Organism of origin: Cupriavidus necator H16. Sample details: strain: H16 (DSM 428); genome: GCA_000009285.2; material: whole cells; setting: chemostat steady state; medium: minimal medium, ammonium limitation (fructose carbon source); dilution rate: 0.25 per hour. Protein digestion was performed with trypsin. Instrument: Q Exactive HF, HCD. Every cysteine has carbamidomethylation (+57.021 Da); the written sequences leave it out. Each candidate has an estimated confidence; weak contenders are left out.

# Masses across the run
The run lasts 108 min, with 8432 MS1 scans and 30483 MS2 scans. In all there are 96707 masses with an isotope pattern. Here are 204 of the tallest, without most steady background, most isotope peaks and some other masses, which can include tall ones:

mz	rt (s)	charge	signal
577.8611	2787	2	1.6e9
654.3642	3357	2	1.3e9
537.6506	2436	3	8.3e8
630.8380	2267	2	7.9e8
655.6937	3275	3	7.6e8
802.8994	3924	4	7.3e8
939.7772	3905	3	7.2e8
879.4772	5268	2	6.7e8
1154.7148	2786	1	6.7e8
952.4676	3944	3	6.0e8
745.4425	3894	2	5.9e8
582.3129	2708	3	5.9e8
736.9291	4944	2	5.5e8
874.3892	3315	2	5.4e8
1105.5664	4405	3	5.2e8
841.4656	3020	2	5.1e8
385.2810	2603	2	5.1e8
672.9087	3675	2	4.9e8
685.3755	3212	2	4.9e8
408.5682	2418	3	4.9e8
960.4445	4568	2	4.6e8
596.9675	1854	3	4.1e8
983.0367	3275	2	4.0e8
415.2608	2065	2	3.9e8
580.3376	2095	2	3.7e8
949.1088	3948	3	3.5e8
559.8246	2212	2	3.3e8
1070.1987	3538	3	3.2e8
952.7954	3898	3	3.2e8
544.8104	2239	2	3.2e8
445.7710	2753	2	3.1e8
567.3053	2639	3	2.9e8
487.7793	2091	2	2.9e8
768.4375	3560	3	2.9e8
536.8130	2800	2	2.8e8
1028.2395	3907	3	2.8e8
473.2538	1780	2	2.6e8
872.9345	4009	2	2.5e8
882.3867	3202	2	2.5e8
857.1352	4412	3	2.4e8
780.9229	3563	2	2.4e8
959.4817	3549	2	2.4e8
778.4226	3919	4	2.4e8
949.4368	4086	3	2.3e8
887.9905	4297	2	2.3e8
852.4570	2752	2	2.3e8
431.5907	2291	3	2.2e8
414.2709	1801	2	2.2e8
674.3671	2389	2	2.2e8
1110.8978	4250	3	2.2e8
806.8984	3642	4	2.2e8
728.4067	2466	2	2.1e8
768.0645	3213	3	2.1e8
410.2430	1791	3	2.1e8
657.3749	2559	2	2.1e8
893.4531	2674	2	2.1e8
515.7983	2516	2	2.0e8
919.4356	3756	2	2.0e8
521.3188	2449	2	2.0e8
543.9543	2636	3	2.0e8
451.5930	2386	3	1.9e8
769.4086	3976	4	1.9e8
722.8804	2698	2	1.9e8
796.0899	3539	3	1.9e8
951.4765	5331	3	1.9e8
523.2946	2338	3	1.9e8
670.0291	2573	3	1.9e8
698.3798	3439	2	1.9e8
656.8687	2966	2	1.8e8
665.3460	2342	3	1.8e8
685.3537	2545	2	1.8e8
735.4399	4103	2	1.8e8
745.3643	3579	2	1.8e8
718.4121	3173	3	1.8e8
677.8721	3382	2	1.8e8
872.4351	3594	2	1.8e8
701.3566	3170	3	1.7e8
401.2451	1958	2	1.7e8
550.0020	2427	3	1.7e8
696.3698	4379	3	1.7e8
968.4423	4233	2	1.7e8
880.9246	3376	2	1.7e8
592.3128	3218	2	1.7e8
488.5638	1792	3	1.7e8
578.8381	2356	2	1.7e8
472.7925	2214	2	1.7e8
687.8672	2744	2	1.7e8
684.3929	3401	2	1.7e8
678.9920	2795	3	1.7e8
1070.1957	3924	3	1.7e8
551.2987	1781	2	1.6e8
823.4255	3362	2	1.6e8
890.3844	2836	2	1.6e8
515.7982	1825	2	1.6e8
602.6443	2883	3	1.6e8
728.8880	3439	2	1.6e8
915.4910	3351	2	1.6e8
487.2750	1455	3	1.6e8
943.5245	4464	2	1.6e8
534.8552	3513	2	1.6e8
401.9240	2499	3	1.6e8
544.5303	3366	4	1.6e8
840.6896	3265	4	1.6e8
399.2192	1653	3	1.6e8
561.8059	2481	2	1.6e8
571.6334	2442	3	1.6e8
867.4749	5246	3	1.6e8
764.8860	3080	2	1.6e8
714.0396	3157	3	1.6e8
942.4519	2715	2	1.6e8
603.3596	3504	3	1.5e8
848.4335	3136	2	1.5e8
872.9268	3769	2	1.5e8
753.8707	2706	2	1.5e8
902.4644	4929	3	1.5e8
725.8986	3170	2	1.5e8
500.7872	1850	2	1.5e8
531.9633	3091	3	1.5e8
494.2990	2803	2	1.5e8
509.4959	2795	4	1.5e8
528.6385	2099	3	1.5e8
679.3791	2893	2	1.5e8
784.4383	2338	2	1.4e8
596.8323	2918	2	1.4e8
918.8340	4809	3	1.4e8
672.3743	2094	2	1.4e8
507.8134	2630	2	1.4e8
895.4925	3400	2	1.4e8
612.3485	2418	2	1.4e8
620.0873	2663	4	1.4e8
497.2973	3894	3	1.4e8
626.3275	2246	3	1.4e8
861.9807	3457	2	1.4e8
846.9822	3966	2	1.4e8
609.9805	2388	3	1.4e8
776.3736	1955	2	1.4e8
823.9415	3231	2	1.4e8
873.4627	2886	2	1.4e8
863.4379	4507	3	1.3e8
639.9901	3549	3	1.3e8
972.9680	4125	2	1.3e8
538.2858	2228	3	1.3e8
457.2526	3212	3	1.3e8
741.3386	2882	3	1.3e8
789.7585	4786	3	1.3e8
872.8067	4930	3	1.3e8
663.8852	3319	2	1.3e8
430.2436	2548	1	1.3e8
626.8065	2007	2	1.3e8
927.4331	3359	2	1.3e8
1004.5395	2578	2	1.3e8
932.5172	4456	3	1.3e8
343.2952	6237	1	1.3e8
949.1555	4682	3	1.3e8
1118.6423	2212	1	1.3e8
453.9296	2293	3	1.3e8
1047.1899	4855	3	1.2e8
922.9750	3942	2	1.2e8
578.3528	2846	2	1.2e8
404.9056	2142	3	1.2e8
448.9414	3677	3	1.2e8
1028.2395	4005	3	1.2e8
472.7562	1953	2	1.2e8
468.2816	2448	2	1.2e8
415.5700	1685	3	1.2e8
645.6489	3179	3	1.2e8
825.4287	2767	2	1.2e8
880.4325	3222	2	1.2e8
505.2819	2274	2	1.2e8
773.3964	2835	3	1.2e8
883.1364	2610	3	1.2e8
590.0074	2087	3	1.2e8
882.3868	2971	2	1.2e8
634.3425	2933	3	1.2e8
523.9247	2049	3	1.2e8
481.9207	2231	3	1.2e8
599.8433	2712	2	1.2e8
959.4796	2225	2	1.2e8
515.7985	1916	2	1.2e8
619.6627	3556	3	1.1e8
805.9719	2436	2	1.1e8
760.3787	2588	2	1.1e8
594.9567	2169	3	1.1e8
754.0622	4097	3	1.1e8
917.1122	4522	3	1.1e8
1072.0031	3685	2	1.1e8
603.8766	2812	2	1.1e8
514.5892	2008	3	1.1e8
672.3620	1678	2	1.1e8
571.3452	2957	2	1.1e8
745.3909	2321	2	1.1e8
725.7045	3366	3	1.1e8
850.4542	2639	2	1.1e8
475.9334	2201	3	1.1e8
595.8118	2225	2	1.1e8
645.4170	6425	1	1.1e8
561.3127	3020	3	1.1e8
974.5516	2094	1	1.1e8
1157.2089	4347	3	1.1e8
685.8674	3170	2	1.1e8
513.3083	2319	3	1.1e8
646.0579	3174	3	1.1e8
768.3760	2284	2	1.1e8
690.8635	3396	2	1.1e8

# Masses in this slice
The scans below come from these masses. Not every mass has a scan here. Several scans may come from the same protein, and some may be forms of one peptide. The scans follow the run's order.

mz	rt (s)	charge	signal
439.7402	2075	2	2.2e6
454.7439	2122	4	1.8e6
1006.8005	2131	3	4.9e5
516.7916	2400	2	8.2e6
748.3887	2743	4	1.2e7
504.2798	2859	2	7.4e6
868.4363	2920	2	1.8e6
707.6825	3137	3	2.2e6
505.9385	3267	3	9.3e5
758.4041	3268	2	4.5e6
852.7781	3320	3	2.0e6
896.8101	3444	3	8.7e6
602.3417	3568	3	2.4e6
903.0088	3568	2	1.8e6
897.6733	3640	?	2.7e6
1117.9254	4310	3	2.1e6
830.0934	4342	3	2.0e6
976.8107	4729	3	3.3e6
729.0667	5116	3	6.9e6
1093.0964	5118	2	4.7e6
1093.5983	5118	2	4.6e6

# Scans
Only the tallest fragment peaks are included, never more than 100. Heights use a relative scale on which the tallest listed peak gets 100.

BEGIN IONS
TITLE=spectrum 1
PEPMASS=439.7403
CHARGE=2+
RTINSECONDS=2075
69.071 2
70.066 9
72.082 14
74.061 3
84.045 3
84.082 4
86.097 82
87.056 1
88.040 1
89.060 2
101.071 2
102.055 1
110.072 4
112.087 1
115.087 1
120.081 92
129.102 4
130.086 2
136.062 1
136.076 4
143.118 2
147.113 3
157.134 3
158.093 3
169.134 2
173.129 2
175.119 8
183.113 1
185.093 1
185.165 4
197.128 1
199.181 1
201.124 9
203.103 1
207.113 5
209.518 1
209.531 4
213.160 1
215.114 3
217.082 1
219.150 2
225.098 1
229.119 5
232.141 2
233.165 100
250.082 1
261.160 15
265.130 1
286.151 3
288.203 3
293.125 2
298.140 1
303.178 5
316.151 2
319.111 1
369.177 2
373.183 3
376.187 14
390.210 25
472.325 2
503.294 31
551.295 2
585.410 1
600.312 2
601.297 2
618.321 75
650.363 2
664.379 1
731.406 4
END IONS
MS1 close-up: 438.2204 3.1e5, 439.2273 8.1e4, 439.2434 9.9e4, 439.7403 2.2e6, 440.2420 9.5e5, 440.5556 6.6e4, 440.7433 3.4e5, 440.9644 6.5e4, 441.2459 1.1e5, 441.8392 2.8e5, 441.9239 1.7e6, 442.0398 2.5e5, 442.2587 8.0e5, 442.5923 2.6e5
First choice: FIDISAGR (99%)
From: Phosphoribosylformylglycinamidine synthase (purL, Q0KBH8)
Marked peaks: 175.119: y1; 232.141: y2; 303.178: y3; 390.210: y4; 503.294: y5; 618.321: y6; 731.406: y7; 261.160: b2; 376.187: b3; 158.093: y1-NH3; 215.114: y2-NH3; 286.151: y3-NH3; 373.183: y4-NH3; 600.312: y6-H2O; 601.297: y6-NH3; 233.165: a2; 173.129: int IS-CO; 183.113: int IS-H2O; 201.124: int IS; 229.119: int ID; 298.140: int DIS-H2O; 316.151: int DIS; 86.097: immonium L/I; 88.040: immonium D; 112.087: immonium R-NH3; 120.081: immonium F

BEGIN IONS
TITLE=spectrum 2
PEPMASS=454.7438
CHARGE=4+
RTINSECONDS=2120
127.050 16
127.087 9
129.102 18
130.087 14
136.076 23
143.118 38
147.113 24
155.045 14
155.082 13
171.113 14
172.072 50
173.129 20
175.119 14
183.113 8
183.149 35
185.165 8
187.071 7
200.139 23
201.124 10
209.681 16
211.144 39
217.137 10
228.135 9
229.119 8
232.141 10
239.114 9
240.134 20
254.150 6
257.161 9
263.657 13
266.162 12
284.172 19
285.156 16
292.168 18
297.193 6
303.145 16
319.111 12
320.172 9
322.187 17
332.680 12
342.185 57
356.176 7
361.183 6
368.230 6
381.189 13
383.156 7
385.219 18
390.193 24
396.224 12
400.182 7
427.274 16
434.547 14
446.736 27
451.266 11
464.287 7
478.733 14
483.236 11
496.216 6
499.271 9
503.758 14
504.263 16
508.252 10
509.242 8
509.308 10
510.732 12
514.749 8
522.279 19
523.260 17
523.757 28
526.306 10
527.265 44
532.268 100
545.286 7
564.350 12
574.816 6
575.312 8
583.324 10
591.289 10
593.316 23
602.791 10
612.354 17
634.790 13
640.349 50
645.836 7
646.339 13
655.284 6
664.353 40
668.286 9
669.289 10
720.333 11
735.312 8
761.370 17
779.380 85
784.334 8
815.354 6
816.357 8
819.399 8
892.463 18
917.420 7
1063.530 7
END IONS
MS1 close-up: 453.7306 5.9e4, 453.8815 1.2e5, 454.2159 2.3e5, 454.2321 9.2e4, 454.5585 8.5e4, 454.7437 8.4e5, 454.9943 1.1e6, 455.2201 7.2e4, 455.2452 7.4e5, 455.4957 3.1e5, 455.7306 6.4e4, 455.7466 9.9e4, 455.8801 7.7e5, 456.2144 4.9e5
First choice: PIMIAGGIGNIDAAHTHK (99%)
From: Phosphoribosylformylglycinamidine synthase (purL, Q0KBH8)
Marked peaks: 147.113: y1; 284.172: y2; 385.219: y3; 522.279: y4; 593.316: y5; 664.353: y6; 332.680: y6^2; 779.380: y7; 390.193: y7^2; 892.463: y8; 446.736: y8^2; 503.758: y9^2; 1063.530: y10; 532.268: y10^2; 645.836: y13^2; 211.144: b2; 342.185: b3; 526.306: b5; 583.324: b6; 640.349: b7; 129.102: y1-H2O; 130.087: y1-NH3; 266.162: y2-H2O; 504.263: y4-H2O; 646.339: y6-H2O; 761.370: y7-H2O; 381.189: y7-H2O^2; 523.260: y10-H2O^2; 523.757: y10-NH3^2; 183.149: a2; 612.354: a7; 143.118: int GI-CO; 171.113: int GI; 172.072: int GN; 187.071: int DA; 200.139: int NI-CO; 201.124: int ID-CO; 228.135: int NI; 229.119: int ID; 239.114: int HT; 285.156: int IGN; 400.182: int GNID

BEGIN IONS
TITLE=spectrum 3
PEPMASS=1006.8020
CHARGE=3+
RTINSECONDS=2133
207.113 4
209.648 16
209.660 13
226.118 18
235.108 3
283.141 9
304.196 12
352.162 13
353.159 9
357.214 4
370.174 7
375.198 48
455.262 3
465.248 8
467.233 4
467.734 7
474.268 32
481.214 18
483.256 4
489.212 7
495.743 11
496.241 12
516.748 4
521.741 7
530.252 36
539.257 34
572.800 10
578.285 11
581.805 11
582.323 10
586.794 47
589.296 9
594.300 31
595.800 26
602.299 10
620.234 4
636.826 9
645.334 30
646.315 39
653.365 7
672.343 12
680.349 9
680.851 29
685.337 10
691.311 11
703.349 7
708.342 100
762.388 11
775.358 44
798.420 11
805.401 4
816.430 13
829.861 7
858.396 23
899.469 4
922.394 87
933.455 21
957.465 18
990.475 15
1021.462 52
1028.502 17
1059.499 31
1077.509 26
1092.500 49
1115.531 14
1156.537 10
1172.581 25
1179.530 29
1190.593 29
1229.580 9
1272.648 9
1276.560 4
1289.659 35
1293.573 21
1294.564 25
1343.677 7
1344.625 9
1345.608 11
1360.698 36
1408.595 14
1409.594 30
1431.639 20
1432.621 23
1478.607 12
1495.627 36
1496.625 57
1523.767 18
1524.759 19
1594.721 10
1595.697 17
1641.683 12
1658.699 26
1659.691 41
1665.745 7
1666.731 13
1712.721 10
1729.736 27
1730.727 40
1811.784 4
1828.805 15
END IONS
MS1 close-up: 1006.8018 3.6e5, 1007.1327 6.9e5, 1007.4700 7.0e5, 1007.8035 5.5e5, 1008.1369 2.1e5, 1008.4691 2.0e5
First choice: NTHQLNPQGSIVAYSDNSAVM(ox)EGDVAER (99%)
From: Phosphoribosylformylglycinamidine synthase (purL, Q0KBH8)
Marked peaks: 375.198: y3; 474.268: y4; 589.296: y5; 646.315: y6; 775.358: y7; 922.394: y8; 1021.462: y9; 1092.500: y10; 1179.530: y11; 1293.573: y12; 1408.595: y13; 1495.627: y14; 1658.699: y15; 1729.736: y16; 1828.805: y17; 353.159: b3; 481.214: b4; 594.300: b5; 708.342: b6; 805.401: b7; 933.455: b8; 467.233: b8^2; 990.475: b9; 495.743: b9^2; 1077.509: b10; 539.257: b10^2; 1190.593: b11; 595.800: b11^2; 1289.659: b12; 645.334: b12^2; 1360.698: b13; 680.851: b13^2; 1523.767: b14; 762.388: b14^2; 858.396: y8-CH4SO; 957.465: y9-CH4SO; 1028.502: y10-CH4SO; 1115.531: y11-CH4SO; 1229.580: y12-CH4SO; 1276.560: y12-NH3; 1431.639: y14-CH4SO; 1478.607: y14-NH3; 1641.683: y15-NH3; 1665.745: y16-CH4SO; 1712.721: y16-NH3; 1811.784: y17-NH3; 691.311: b6-NH3; 1059.499: b10-H2O; 530.252: b10-H2O^2; 1172.581: b11-H2O; 586.794: b11-H2O^2; 636.826: b12-NH3^2; 1343.677: b13-NH3; 672.343: b13-NH3^2; 680.349: a6; 207.113: int AY-CO; 226.118: int PQ; 235.108: int AY; 283.141: int PQG; 357.214: int GSIV; 370.174: int PQGS; 483.256: int PQGSI; 582.323: int PQGSIV; 496.241: b9^2 isotope; 1496.625: y14 isotope; 1524.759: b14 isotope; 1659.691: y15 isotope; 1730.727: y16 isotope

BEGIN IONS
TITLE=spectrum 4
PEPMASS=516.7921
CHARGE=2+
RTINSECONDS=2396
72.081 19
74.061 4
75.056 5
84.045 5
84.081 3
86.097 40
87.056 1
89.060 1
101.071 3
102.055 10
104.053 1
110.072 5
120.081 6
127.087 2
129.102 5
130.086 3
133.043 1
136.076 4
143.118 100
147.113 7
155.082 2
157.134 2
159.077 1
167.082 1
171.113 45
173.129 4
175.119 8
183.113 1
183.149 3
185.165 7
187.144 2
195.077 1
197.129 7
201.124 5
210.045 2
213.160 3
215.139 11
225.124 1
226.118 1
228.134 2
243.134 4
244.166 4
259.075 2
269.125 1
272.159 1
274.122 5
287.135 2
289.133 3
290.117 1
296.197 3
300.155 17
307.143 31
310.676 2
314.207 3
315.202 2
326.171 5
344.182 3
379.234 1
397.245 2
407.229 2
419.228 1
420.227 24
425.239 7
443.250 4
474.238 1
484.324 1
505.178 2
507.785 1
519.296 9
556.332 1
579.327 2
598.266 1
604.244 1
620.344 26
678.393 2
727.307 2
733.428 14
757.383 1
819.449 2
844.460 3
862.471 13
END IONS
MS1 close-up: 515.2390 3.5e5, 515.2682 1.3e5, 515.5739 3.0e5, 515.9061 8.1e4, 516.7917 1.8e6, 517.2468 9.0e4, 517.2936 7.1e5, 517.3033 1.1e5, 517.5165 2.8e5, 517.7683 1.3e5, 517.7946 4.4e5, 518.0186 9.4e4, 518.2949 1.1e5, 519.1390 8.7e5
First choice: GIEITVICK (50%) / GIEITVLCK (50%)
These differ only by I and L, which have the same mass.
From: Phosphoribosylformylglycinamidine synthase (purL, Q0KBH8)
Marked peaks (first sequence): 147.113: y1; 307.143: y2; 420.227: y3; 519.296: y4; 620.344: y5; 310.676: y5^2; 733.428: y6; 862.471: y7; 171.113: b2; 300.155: b3; 129.102: y1-H2O; 130.086: y1-NH3; 289.133: y2-H2O; 290.117: y2-NH3; 844.460: y7-H2O; 143.118: a2; 272.159: a3; 507.785: precursor-H2O^2; 173.129: int TV-CO; 183.113: int TV-H2O; 185.165: int VI-CO; 187.144: int IT-CO; 197.129: int IT-H2O; 201.124: int TV; 213.160: int VI; 215.139: int IT; 225.124: int IE-H2O; 243.134: int IE; 274.122: int IC; 296.197: int ITV-H2O; 314.207: int ITV; 326.171: int EIT-H2O; 344.182: int EIT; 443.250: int EITV; 474.238: int TVIC; 72.081: immonium V; 74.061: immonium T; 84.045: immonium E-H2O; 84.081: immonium K-NH3; 86.097: immonium L/I; 102.055: immonium E; 133.043: immonium C(cam)

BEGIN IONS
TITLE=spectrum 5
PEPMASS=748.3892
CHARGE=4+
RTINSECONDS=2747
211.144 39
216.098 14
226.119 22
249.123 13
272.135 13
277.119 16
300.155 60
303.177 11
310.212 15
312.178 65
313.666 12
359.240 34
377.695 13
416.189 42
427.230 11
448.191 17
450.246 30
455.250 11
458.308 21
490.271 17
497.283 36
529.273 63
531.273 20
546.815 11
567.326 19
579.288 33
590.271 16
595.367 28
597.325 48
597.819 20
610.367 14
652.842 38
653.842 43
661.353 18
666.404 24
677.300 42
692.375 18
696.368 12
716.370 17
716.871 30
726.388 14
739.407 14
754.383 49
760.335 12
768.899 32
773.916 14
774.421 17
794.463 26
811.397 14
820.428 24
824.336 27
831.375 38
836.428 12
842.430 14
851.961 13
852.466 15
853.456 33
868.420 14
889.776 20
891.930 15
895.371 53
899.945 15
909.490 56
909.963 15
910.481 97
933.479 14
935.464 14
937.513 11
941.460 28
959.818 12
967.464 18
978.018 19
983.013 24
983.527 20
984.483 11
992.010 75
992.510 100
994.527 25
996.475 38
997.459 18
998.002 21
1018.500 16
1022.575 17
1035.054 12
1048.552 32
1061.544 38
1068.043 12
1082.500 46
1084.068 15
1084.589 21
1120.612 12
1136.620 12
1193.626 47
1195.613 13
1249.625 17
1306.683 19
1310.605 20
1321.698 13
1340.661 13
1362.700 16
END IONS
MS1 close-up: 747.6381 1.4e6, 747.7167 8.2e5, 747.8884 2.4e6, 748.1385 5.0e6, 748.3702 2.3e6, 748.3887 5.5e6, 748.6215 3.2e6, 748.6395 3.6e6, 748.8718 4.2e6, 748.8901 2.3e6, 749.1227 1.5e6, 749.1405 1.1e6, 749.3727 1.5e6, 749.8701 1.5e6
First choice: IPIVVAHGEGFADFSQQGNIDQAHVALR at M+1 (99%)
From: Phosphoribosylformylglycinamidine synthase (purL, Q0KBH8)
Marked peaks: 359.240: y3; 458.308: y4; 595.367: y5; 666.404: y6; 794.463: y7; 909.490: y8; 455.250: y8^2; 1022.575: y9; 1136.620: y10; 597.325: y11^2; 1321.698: y12; 661.353: y12^2; 768.899: y14^2; 842.430: y15^2; 899.945: y16^2; 935.464: y17^2; 211.144: b2; 1120.612: b11; 1306.683: b13; 653.842: b13^2; 984.483: b19^2; 652.842: y12-NH3^2; 716.370: y13-H2O^2; 716.871: y13-NH3^2; 310.212: int PIV

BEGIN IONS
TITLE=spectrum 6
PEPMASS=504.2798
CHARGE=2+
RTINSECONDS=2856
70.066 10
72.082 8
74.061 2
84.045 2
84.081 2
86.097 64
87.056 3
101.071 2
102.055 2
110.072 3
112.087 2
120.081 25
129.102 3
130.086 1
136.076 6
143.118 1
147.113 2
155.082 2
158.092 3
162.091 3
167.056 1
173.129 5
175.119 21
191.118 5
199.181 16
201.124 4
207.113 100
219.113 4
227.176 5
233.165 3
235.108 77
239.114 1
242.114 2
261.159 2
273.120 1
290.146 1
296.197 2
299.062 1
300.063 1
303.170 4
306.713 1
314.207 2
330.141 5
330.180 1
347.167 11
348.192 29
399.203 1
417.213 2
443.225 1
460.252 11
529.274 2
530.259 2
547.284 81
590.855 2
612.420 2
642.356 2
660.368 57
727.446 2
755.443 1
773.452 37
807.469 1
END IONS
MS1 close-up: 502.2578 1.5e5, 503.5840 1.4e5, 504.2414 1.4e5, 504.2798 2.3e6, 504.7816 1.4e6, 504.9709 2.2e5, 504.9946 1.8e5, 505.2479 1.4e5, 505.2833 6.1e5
First choice: SFLISIGDR (99%)
From: Phosphoribosylformylglycinamidine synthase (purL, Q0KBH8)
Marked peaks: 175.119: y1; 290.146: y2; 347.167: y3; 460.252: y4; 547.284: y5; 660.368: y6; 773.452: y7; 235.108: b2; 348.192: b3; 158.092: y1-NH3; 273.120: y2-NH3; 330.141: y3-NH3; 443.225: y4-NH3; 529.274: y5-H2O; 530.259: y5-NH3; 642.356: y6-H2O; 755.443: y7-H2O; 330.180: b3-H2O; 207.113: a2; 173.129: int IS-CO; 199.181: int LI-CO; 201.124: int IS; 227.176: int LI; 233.165: int FL-CO; 261.159: int FL; 296.197: int LIS-H2O; 314.207: int LIS; 86.097: immonium L/I; 112.087: immonium R-NH3; 120.081: immonium F

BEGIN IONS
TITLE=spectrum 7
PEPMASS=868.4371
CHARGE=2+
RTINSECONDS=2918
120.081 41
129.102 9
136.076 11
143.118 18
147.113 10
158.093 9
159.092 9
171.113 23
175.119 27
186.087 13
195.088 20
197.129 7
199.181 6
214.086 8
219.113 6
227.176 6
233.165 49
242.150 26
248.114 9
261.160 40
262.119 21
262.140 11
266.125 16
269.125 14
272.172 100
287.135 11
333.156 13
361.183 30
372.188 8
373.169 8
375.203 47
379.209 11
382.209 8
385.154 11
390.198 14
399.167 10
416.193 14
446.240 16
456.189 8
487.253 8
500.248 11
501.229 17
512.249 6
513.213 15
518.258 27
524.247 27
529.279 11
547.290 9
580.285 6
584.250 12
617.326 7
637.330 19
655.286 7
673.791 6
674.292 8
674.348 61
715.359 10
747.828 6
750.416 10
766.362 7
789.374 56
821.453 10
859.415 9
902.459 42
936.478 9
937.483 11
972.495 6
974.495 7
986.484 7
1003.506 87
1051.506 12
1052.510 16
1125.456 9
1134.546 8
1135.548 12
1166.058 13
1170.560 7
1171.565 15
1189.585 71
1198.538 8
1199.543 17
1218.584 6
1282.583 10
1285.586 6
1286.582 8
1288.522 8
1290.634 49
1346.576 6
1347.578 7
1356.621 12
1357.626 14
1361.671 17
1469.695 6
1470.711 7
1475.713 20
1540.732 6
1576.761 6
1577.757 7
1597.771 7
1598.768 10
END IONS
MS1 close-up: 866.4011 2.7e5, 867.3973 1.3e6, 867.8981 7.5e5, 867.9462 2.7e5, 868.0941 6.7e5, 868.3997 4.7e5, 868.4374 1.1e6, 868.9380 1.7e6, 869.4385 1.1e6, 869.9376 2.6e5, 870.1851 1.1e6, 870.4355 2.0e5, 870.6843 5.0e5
First choice: IFNATWTIDGVQQDK (99%)
From: Phosphoribosylformylglycinamidine synthase (purL, Q0KBH8)
Marked peaks: 147.113: y1; 262.140: y2; 390.198: y3; 518.258: y4; 617.326: y5; 674.348: y6; 789.374: y7; 902.459: y8; 1003.506: y9; 1189.585: y10; 1290.634: y11; 1361.671: y12; 1475.713: y13; 261.160: b2; 375.203: b3; 446.240: b4; 547.290: b5; 129.102: y1-H2O; 372.188: y3-H2O; 373.169: y3-NH3; 500.248: y4-H2O; 501.229: y4-NH3; 986.484: y9-NH3; 1171.565: y10-H2O; 529.279: b5-H2O; 715.359: b6-H2O; 233.165: a2; 158.093: int NA-CO; 186.087: int NA; 262.119: int FN; 269.125: int NAT-H2O; 287.135: int NAT; 333.156: int FNA; 120.081: immonium F; 159.092: immonium W
Probably mixed in: AVAFM(ox)M(ox)DDALLYGER, 2+, precursor 867.40. Ions: 171.113: b2; 175.119: y1; 242.150: b3; 361.183: y3; 524.247: y4; 637.330: y5; 750.416: y6; 821.453: y7; 936.478: y8; 1051.506: y9; 1198.538: y10

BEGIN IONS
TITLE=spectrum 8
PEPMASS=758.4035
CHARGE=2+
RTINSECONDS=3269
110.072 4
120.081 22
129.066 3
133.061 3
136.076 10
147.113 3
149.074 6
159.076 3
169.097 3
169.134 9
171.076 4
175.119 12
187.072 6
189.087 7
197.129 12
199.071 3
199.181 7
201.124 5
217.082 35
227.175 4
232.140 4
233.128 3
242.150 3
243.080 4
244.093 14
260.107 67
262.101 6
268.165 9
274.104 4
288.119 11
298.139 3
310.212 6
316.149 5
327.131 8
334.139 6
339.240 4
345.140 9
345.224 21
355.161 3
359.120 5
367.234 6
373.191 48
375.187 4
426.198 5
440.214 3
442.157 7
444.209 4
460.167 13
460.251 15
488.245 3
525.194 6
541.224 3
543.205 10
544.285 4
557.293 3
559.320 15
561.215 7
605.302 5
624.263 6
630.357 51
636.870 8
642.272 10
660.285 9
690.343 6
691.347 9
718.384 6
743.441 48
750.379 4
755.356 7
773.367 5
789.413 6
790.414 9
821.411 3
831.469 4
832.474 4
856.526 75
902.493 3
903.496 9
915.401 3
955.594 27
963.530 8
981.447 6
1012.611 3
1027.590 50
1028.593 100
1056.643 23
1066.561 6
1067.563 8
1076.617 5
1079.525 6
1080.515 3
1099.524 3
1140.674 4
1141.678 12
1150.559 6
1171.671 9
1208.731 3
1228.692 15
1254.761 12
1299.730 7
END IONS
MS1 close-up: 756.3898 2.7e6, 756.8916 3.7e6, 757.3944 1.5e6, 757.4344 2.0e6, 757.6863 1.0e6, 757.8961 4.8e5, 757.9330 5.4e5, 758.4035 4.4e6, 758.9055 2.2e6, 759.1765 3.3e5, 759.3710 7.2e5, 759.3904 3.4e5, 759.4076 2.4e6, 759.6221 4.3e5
First choice: TDAGDTVLIAVDLGR (98%)
From: Phosphoribosylformylglycinamidine synthase (purL, Q0KBH8)
Marked peaks: 175.119: y1; 232.140: y2; 345.224: y3; 460.251: y4; 559.320: y5; 630.357: y6; 743.441: y7; 856.526: y8; 955.594: y9; 1056.643: y10; 1171.671: y11; 1228.692: y12; 1299.730: y13; 217.082: b2; 288.119: b3; 345.140: b4; 460.167: b5; 561.215: b6; 660.285: b7; 773.367: b8; 199.071: b2-H2O; 327.131: b4-H2O; 442.157: b5-H2O; 543.205: b6-H2O; 642.272: b7-H2O; 755.356: b8-H2O; 189.087: a2; 129.066: int AG; 159.076: int DA-CO; 187.072: int DA; 199.181: int LI-CO; 201.124: int TV; 227.175: int LI; 244.093: int DAG; 274.104: int GDT; 298.139: int DTV-H2O; 316.149: int DTV; 359.120: int DAGD

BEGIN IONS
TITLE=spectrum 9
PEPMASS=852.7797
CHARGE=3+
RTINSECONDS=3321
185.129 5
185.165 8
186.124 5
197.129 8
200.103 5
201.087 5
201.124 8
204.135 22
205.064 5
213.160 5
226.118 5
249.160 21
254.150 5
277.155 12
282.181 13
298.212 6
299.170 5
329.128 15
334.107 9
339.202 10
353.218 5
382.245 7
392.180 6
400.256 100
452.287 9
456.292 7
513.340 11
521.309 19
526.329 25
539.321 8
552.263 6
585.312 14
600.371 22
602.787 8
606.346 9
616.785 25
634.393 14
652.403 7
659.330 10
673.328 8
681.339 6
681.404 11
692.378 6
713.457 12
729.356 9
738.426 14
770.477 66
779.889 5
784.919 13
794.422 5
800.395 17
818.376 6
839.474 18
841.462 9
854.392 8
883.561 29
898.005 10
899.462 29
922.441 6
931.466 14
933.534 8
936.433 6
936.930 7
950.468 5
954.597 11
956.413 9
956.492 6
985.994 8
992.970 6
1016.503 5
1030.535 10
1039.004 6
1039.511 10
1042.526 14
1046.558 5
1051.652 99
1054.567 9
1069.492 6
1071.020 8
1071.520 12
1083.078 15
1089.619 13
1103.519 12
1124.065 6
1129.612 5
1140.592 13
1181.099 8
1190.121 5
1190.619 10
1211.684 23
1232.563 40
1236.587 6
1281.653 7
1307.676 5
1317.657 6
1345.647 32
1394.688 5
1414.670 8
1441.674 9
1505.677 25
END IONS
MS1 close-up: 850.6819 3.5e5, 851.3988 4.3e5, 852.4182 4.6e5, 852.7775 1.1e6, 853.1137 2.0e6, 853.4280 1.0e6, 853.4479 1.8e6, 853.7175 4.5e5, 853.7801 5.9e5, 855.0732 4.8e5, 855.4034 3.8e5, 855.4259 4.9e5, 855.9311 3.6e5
First choice: LYDTVHAVGM(ox)ELCPALGISIPVGK (99%)
From: Phosphoribosylformylglycinamidine synthase (purL, Q0KBH8)
Marked peaks: 204.135: y2; 400.256: y4; 513.340: y5; 600.371: y6; 713.457: y7; 770.477: y8; 883.561: y9; 954.597: y10; 1051.652: y11; 526.329: y11^2; 1211.684: y12; 606.346: y12^2; 1083.078: y21^2; 1140.592: y22^2; 277.155: b2; 392.180: b3; 729.356: b6; 800.395: b7; 899.462: b8; 956.492: b9; 1103.519: b10; 552.263: b10^2; 1232.563: b11; 616.785: b11^2; 1345.647: b12; 673.328: b12^2; 1505.677: b13; 922.441: b17^2; 186.124: y2-H2O; 382.245: y4-H2O; 1281.653: b12-CH4SO; 1441.674: b13-CH4SO; 249.160: a2; 1317.657: a12; 185.129: int AL; 197.129: int PV; 201.124: int TV; 205.064: int GM(ox); 254.150: int PVG; 282.181: int PAL; 329.128: int CPA; 334.107: int GM(ox)E; 339.202: int PALG; 452.287: int PALGI; 539.321: int PALGIS

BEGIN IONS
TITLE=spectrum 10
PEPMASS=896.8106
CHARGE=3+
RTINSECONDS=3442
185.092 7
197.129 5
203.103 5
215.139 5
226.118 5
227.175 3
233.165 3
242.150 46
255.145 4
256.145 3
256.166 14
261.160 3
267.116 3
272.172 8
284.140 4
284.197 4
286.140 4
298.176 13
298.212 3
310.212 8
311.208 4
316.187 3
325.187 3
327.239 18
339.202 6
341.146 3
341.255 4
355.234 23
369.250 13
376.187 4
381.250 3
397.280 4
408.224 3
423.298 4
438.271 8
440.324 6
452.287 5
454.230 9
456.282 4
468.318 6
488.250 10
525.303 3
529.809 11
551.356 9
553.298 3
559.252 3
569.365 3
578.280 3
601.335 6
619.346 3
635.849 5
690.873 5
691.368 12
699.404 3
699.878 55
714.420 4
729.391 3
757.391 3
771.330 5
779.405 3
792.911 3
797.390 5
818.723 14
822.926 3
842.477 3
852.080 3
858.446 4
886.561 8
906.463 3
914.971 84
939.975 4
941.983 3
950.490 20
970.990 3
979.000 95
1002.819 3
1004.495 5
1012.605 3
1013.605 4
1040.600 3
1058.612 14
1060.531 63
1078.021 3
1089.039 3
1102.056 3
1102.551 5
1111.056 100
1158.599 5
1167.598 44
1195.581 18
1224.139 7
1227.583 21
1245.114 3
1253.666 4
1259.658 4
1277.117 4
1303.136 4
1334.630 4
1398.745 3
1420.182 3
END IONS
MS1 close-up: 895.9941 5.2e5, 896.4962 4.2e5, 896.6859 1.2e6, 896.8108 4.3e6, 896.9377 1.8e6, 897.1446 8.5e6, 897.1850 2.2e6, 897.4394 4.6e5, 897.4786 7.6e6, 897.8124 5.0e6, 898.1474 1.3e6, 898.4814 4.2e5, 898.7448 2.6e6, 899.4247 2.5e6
First choice: VAALLTYGAPFADQPDGDRFVVIPR (99%)
From: Phosphoribosylformylglycinamidine synthase (purL, Q0KBH8)
Marked peaks: 272.172: y2; 886.561: y7; 1058.612: y9; 529.809: y9^2; 635.849: y11^2; 1398.745: y12; 699.878: y12^2; 757.391: y13^2; 792.911: y14^2; 914.971: y16^2; 950.490: y17^2; 979.000: y18^2; 1060.531: y19^2; 1111.056: y20^2; 1167.598: y21^2; 1224.139: y22^2; 1259.658: y23^2; 242.150: b3; 355.234: b4; 468.318: b5; 569.365: b6; 255.145: y2-NH3; 1040.600: y9-H2O; 1253.666: y11-NH3; 690.873: y12-H2O^2; 691.368: y12-NH3^2; 906.463: y16-NH3^2; 941.983: y17-NH3^2; 1102.056: y20-H2O^2; 1102.551: y20-NH3^2; 1158.599: y21-H2O^2; 551.356: b6-H2O; 714.420: b7-H2O; 842.477: b9-H2O; 327.239: a4; 440.324: a5; 197.129: int LT-H2O; 215.139: int LT; 226.118: int QP; 227.175: int LL; 256.166: int AAL; 298.212: int ALL; 310.212: int VIP; 341.146: int DQP; 369.250: int AALL; 559.252: int PFADQ

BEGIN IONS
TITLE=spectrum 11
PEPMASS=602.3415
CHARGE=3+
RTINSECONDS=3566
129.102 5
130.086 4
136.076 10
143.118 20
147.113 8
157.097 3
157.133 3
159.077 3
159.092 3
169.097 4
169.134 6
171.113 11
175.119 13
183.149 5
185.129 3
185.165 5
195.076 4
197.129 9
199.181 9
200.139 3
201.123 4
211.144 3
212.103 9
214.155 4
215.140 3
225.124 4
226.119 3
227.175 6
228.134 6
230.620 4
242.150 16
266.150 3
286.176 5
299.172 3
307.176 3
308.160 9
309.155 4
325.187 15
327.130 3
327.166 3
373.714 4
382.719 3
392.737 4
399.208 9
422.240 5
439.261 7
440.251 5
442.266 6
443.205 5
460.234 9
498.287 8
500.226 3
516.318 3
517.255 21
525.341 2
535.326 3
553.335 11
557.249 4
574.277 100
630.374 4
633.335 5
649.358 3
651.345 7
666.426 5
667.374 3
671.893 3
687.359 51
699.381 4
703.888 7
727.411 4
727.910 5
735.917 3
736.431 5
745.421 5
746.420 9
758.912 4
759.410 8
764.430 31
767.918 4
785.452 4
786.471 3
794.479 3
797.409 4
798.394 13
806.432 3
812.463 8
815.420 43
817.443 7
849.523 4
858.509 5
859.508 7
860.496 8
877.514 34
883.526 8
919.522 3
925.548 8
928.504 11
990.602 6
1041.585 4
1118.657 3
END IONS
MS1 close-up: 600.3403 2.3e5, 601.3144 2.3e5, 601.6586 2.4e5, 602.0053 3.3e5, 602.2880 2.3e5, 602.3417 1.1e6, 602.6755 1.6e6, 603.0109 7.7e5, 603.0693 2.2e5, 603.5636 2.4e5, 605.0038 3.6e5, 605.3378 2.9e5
First choice: NPLPAGTLLIQLGGPGMR (99%)
From: Phosphoribosylformylglycinamidine synthase (purL, Q0KBH8)
Marked peaks: 175.119: y1; 460.234: y4; 230.620: y4^2; 517.255: y5; 574.277: y6; 687.359: y7; 815.420: y8; 928.504: y9; 1041.585: y10; 212.103: b2; 325.187: b3; 422.240: b4; 651.345: b7; 764.430: b8; 877.514: b9; 990.602: b10; 1118.657: b11; 443.205: y4-NH3; 500.226: y5-NH3; 557.249: y6-NH3; 798.394: y8-NH3; 195.076: b2-NH3; 307.176: b3-H2O; 308.160: b3-NH3; 633.335: b7-H2O; 746.420: b8-H2O; 859.508: b9-H2O; 860.496: b9-NH3; 736.431: a8; 849.523: a9; 143.118: int LG-CO; 159.077: int GT; 169.097: int PA; 171.113: int LG; 183.149: int PL-CO; 197.129: int TL-H2O; 199.181: int LL-CO; 211.144: int PL; 214.155: int IQ-CO; 215.140: int TL; 226.119: int PAG; 227.175: int LL; 228.134: int LGG; 242.150: int IQ; 299.172: int QLG; 327.166: int PAGT; 440.251: int PAGTL; 553.335: int PAGTLL

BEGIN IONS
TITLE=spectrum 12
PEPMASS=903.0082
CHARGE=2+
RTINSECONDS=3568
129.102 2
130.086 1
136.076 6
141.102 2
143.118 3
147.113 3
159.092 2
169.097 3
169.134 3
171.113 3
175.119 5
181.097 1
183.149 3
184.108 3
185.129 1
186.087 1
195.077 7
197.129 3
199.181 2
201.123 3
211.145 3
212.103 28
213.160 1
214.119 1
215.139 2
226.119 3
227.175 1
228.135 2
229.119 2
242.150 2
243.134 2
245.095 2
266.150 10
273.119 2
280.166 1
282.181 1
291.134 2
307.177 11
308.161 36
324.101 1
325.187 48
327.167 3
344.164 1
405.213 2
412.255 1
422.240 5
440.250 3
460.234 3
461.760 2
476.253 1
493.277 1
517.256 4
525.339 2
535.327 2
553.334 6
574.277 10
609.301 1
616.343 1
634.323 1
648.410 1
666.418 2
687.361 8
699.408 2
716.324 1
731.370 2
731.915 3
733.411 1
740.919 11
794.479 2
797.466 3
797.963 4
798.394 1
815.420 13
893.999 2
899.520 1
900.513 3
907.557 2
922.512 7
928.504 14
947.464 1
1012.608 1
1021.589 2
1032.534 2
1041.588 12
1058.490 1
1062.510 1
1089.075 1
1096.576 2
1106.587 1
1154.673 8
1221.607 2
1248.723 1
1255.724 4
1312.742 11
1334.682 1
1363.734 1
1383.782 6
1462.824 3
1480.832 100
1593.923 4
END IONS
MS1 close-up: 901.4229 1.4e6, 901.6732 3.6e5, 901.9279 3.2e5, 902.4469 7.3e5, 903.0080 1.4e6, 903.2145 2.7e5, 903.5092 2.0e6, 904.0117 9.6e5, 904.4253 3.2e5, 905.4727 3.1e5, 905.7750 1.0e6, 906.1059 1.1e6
The same neutral mass as scan 11, in a different charge state and at about the same time. Shared peaks include scan 11's y1, y4, y5, y6, y7, y8, y9 and y10.
First choice: NPLPAGTLLIQLGGPGMR (99%)
From: Phosphoribosylformylglycinamidine synthase (purL, Q0KBH8)
Marked peaks: 175.119: y1; 460.234: y4; 517.256: y5; 574.277: y6; 687.361: y7; 815.420: y8; 928.504: y9; 1041.588: y10; 1154.673: y11; 1255.724: y12; 1312.742: y13; 1383.782: y14; 1480.832: y15; 740.919: y15^2; 1593.923: y16; 797.466: y16^2; 212.103: b2; 325.187: b3; 422.240: b4; 493.277: b5; 798.394: y8-NH3; 1462.824: y15-H2O; 731.915: y15-H2O^2; 195.077: b2-NH3; 307.177: b3-H2O; 308.161: b3-NH3; 405.213: b4-NH3; 476.253: b5-NH3; 634.323: b7-NH3; 184.108: a2; 893.999: precursor-H2O^2; 141.102: int PA-CO; 143.118: int LG-CO; 169.097: int PA; 171.113: int LG; 183.149: int PL-CO; 197.129: int TL-H2O; 199.181: int LL-CO; 211.145: int PL; 215.139: int TL; 226.119: int PAG; 227.175: int LL; 228.135: int LGG; 242.150: int IQ; 282.181: int LPA; 327.167: int PAGT; 412.255: int IQLG; 440.250: int PAGTL; 553.334: int PAGTLL; 797.963: y16^2 isotope

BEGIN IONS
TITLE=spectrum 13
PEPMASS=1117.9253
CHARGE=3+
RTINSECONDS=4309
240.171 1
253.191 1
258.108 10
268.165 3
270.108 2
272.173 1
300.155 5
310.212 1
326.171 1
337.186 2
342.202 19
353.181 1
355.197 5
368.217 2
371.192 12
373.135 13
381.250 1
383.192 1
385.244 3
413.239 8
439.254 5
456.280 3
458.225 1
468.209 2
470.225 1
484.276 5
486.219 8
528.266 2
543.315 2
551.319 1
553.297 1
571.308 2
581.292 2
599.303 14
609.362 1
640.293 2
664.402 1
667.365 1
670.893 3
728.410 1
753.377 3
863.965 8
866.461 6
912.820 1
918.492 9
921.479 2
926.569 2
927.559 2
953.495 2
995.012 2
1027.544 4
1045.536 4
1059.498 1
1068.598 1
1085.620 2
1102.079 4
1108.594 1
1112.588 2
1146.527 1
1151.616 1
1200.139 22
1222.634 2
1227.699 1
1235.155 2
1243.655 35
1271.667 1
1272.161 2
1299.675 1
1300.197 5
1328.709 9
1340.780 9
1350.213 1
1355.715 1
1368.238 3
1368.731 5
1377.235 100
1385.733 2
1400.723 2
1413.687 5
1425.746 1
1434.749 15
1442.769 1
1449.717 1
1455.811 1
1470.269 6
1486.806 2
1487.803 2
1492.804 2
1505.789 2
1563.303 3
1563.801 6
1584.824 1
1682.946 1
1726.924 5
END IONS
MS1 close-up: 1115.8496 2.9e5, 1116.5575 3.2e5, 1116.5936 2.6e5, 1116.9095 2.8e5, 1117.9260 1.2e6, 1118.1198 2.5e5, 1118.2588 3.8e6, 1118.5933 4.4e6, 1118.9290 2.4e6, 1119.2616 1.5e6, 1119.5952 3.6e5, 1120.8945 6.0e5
First choice: LLDAADPGISPVLTFDAAEDIAAPFIATGARPR (99%)
From: Phosphoribosylformylglycinamidine synthase (purL, Q0KBH8)
Marked peaks: 272.173: y2; 728.410: y7; 1085.620: y10; 543.315: y10^2; 1227.699: y12; 1340.780: y13; 670.893: y13^2; 1455.811: y14; 1726.924: y17; 863.965: y17^2; 921.479: y18^2; 995.012: y19^2; 1045.536: y20^2; 1102.079: y21^2; 1151.616: y22^2; 1200.139: y23^2; 1243.655: y24^2; 1300.197: y25^2; 1328.709: y26^2; 1377.235: y27^2; 1434.749: y28^2; 1470.269: y29^2; 1505.789: y30^2; 1563.303: y31^2; 342.202: b3; 413.239: b4; 484.276: b5; 599.303: b6; 753.377: b8; 866.461: b9; 953.495: b10; 1068.598: y10-NH3; 1368.238: y27-H2O^2; 1368.731: y27-NH3^2; 1425.746: y28-H2O^2; 581.292: b6-H2O; 1492.804: b15-H2O; 385.244: a4; 456.280: a5; 571.308: a6; 258.108: int DAA; 268.165: int PGI; 270.108: int DPG; 300.155: int LDA; 310.212: int PVL; 355.197: int PGIS; 371.192: int LDAA; 373.135: int DAAD; 383.192: int DPGI; 551.319: int PGISPV; 1563.801: y31^2 isotope

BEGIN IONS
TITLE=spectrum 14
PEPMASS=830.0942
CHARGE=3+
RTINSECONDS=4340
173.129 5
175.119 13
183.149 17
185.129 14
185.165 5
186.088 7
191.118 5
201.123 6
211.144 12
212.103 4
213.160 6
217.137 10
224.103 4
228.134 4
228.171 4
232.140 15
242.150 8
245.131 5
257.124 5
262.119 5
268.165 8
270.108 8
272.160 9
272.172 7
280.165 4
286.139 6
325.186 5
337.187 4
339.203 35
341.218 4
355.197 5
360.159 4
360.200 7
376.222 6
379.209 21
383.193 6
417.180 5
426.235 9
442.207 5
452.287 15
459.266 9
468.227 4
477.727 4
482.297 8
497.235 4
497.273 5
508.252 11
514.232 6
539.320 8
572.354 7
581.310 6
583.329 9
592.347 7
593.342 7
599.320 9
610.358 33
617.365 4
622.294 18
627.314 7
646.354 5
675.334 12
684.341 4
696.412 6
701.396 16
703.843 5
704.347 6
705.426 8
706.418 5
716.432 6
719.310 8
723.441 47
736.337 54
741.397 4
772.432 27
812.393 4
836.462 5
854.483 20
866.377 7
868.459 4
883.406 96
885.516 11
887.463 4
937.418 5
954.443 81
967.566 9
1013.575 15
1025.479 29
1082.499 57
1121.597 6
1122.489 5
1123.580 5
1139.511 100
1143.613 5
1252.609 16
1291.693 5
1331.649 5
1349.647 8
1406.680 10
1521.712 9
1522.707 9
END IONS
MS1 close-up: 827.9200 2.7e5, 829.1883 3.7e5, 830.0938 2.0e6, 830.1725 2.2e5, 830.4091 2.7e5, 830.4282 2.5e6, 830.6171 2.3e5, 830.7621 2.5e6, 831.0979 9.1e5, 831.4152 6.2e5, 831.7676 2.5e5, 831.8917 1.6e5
First choice: IASPLQIMIDGPLGGAAFNNEFGR (99%)
From: Phosphoribosylformylglycinamidine synthase (purL, Q0KBH8)
Marked peaks: 175.119: y1; 232.140: y2; 379.209: y3; 508.252: y4; 622.294: y5; 736.337: y6; 883.406: y7; 442.207: y7^2; 954.443: y8; 477.727: y8^2; 1025.479: y9; 1082.499: y10; 1252.609: y12; 675.334: y13^2; 1406.680: y14; 703.843: y14^2; 1521.712: y15; 185.129: b2; 272.160: b3; 482.297: b5; 610.358: b6; 723.441: b7; 854.483: b8; 967.566: b9; 719.310: y6-NH3; 360.159: y6-NH3^2; 866.377: y7-NH3; 937.418: y8-NH3; 1122.489: y11-NH3; 1331.649: y13-H2O; 592.347: b6-H2O; 705.426: b7-H2O; 706.418: b7-NH3; 836.462: b8-H2O; 1121.597: b11-H2O; 183.149: int PL-CO; 186.088: int GGA; 211.144: int PL; 217.137: int IM-CO; 228.134: int LGG; 242.150: int LQ; 245.131: int IM; 257.124: int GGAA; 262.119: int FN; 268.165: int GPL; 270.108: int DGP; 286.139: int IDG; 325.186: int GPLG; 339.203: int PLQ; 383.193: int IDGP; 417.180: int MIDG; 426.235: int SPLQ; 452.287: int PLQI; 583.329: int PLQIM; 696.412: int PLQIMI; 704.347: y14^2 isotope; 1522.707: y15 isotope

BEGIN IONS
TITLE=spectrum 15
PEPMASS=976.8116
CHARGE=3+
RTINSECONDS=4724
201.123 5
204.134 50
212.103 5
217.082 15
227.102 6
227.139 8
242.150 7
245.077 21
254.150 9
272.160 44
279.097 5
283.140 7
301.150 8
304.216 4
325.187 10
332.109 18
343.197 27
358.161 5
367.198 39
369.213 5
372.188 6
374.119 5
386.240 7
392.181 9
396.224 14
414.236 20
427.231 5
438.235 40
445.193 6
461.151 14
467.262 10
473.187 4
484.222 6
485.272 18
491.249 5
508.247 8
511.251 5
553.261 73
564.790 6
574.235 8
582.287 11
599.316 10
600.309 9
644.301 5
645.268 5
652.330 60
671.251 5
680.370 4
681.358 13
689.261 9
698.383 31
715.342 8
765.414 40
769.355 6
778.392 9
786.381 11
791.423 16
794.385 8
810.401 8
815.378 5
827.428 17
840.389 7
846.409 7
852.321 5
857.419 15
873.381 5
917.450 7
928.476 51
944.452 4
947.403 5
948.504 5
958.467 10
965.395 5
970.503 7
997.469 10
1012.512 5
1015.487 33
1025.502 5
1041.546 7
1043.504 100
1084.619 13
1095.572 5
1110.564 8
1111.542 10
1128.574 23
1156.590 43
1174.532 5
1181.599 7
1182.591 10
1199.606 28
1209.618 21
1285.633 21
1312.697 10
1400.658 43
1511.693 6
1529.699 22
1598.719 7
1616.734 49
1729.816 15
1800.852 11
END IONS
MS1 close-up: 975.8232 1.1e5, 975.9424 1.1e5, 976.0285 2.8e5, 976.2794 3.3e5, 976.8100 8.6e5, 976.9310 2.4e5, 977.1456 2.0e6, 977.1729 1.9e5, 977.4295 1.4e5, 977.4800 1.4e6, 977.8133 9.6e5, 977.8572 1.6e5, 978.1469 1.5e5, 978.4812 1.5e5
First choice: SALAAANVEMGLALSEDEIDYLVDAYGK (99%)
From: Phosphoribosylformylglycinamidine synthase (purL, Q0KBH8)
Marked peaks: 204.134: y2; 367.198: y3; 438.235: y4; 553.261: y5; 652.330: y6; 765.414: y7; 928.476: y8; 1043.504: y9; 1156.590: y10; 1285.633: y11; 1400.658: y12; 1529.699: y13; 1616.734: y14; 1729.816: y15; 1800.852: y16; 272.160: b3; 343.197: b4; 414.236: b5; 485.272: b6; 599.316: b7; 698.383: b8; 827.428: b9; 958.467: b10; 1015.487: b11; 1128.574: b12; 1199.606: b13; 1312.697: b14; 1025.502: y9-H2O; 1511.693: y13-H2O; 1598.719: y14-H2O; 254.150: b3-H2O; 325.187: b4-H2O; 396.224: b5-H2O; 467.262: b6-H2O; 582.287: b7-NH3; 680.370: b8-H2O; 681.358: b8-NH3; 810.401: b9-NH3; 997.469: b11-H2O; 1110.564: b12-H2O; 1111.542: b12-NH3; 1181.599: b13-H2O; 1182.591: b13-NH3; 386.240: a5; 201.123: int LS; 217.082: int SE; 242.150: int GLA; 245.077: int ED; 279.097: int DY; 332.109: int SED; 358.161: int DEI; 374.119: int EDE; 392.181: int IDY; 445.193: int LSED; 461.151: int SEDE; 473.187: int DEID; 491.249: int DYLV

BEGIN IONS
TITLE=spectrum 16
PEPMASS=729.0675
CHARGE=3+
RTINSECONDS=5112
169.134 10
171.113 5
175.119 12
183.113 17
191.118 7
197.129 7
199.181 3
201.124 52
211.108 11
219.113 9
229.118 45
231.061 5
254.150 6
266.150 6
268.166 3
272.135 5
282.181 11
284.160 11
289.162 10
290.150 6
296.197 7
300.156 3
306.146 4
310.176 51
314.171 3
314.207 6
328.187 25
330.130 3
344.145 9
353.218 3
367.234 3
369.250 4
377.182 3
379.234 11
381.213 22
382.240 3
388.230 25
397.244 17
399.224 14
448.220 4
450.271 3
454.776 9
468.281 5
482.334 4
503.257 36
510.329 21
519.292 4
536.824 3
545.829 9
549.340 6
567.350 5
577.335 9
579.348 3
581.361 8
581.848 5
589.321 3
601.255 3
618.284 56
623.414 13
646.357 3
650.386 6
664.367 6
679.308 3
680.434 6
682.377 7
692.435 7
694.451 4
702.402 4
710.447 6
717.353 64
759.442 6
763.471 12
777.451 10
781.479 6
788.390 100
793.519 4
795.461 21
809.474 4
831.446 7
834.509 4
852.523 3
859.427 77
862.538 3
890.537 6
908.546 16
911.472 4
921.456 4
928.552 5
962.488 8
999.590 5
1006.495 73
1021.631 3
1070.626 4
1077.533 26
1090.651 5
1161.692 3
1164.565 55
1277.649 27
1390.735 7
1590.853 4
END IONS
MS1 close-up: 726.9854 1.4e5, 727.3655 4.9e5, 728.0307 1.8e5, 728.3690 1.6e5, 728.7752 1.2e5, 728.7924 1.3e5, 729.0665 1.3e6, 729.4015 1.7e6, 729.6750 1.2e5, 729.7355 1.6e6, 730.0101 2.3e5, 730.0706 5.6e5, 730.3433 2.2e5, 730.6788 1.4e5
First choice: EVVAPVSLIISAFAAVDDVNR (99%)
From: Phosphoribosylformylglycinamidine synthase (purL, Q0KBH8)
Marked peaks: 175.119: y1; 289.162: y2; 388.230: y3; 503.257: y4; 618.284: y5; 717.353: y6; 788.390: y7; 859.427: y8; 1006.495: y9; 1077.533: y10; 1164.565: y11; 1277.649: y12; 1390.735: y13; 1590.853: y15; 229.118: b2; 328.187: b3; 399.224: b4; 682.377: b7; 795.461: b8; 908.546: b9; 1021.631: b10; 272.135: y2-NH3; 601.255: y5-NH3; 211.108: b2-H2O; 310.176: b3-H2O; 381.213: b4-H2O; 577.335: b6-H2O; 664.367: b7-H2O; 777.451: b8-H2O; 890.537: b9-H2O; 1090.651: b11-H2O; 1161.692: b12-H2O; 201.124: a2; 169.134: int PV-CO; 171.113: int VA; 191.118: int AF-CO; 197.129: int PV; 219.113: int AF; 231.061: int DD; 266.150: int PVS-H2O; 268.166: int VAP; 284.160: int PVS; 290.150: int AFA; 296.197: int SLI-H2O; 306.146: int SAF; 314.207: int SLI; 330.130: int VDD; 367.234: int VVAP; 377.182: int SAFA; 397.244: int PVSL; 510.329: int PVSLI; 623.414: int PVSLII

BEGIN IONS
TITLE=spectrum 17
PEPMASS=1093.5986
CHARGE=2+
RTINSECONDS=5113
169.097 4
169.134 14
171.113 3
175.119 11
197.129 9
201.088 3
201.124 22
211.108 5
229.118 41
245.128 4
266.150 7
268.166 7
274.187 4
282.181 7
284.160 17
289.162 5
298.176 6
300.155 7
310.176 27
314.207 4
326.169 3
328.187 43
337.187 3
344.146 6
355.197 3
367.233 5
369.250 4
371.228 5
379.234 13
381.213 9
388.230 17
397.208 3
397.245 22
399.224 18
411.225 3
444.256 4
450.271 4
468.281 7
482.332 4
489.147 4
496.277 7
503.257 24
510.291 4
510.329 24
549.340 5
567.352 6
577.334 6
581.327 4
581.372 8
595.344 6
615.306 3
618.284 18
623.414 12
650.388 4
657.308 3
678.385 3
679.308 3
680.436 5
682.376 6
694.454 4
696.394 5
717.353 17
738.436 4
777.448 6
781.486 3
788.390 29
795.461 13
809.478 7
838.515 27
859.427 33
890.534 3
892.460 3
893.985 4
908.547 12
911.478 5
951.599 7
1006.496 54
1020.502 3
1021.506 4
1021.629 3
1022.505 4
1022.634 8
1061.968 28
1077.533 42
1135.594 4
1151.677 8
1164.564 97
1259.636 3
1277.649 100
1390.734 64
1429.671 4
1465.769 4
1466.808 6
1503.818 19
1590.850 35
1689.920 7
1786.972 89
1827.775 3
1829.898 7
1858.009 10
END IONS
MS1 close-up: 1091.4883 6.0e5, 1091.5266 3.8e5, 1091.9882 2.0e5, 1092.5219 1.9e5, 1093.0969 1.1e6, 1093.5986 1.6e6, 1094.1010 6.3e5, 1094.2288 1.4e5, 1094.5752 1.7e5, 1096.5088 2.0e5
First choice: EVVAPVSLIISAFAAVDDVNR at M+1 (99%)
From: Phosphoribosylformylglycinamidine synthase (purL, Q0KBH8)
Marked peaks: 175.119: y1; 289.162: y2; 388.230: y3; 503.257: y4; 618.284: y5; 717.353: y6; 788.390: y7; 859.427: y8; 1006.496: y9; 1077.533: y10; 1164.564: y11; 1277.649: y12; 1390.734: y13; 1503.818: y14; 1590.850: y15; 1689.920: y16; 1786.972: y17; 893.985: y17^2; 1858.009: y18; 229.118: b2; 328.187: b3; 399.224: b4; 496.277: b5; 595.344: b6; 682.376: b7; 795.461: b8; 908.547: b9; 1021.629: b10; 1259.636: y12-H2O; 211.108: b2-H2O; 310.176: b3-H2O; 381.213: b4-H2O; 577.334: b6-H2O; 777.448: b8-H2O; 890.534: b9-H2O; 201.124: a2; 371.228: a4; 468.281: a5; 567.352: a6; 169.097: int AP; 169.134: int PV-CO; 171.113: int VA; 197.129: int PV; 266.150: int PVS-H2O; 268.166: int VAP; 284.160: int PVS; 314.207: int SLI; 355.197: int APVS; 367.233: int VVAP; 397.245: int PVSL; 510.329: int PVSLI; 623.414: int PVSLII; 1022.634: b10 isotope

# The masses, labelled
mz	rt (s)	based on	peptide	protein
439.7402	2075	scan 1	FIDISAGR	purL
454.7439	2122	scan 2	PIMIAGGIGNIDAAHTHK	purL
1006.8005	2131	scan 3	NTHQLNPQGSIVAYSDNSAVM(ox)EGDVAER	purL
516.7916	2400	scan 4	GIEITVICK (I or L uncertain)	purL
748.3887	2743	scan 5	IPIVVAHGEGFADFSQQGNIDQAHVALR at M+1	purL
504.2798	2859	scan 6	SFLISIGDR	purL
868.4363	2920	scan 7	IFNATWTIDGVQQDK	purL
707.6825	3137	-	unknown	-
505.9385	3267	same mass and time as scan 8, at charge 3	TDAGDTVLIAVDLGR	purL
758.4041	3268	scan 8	TDAGDTVLIAVDLGR	purL
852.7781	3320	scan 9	LYDTVHAVGM(ox)ELCPALGISIPVGK	purL
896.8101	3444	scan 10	VAALLTYGAPFADQPDGDRFVVIPR	purL
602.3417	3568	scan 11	NPLPAGTLLIQLGGPGMR	purL
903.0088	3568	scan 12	NPLPAGTLLIQLGGPGMR	purL
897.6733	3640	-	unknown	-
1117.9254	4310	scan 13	LLDAADPGISPVLTFDAAEDIAAPFIATGARPR	purL
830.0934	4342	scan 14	IASPLQIMIDGPLGGAAFNNEFGR	purL
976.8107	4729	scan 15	SALAAANVEMGLALSEDEIDYLVDAYGK	purL
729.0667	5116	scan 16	EVVAPVSLIISAFAAVDDVNR	purL
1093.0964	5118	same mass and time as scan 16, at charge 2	EVVAPVSLIISAFAAVDDVNR	purL
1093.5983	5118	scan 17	EVVAPVSLIISAFAAVDDVNR at M+1	purL

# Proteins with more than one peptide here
- Scans 1, 2, 3, 4, 5, 6, 7, 8, 9, 10, 11, 12, 13, 14, 15, 16 and 17: 15 peptides of Phosphoribosylformylglycinamidine synthase (purL, Q0KBH8). These scans cover residues 57-81, 110-118, 169-204, 229-243, 251-278, 385-408, 432-467, 677-685, 780-803, 820-840, 848-862, 1062-1094 and 1243-1270 of its 1348 residues.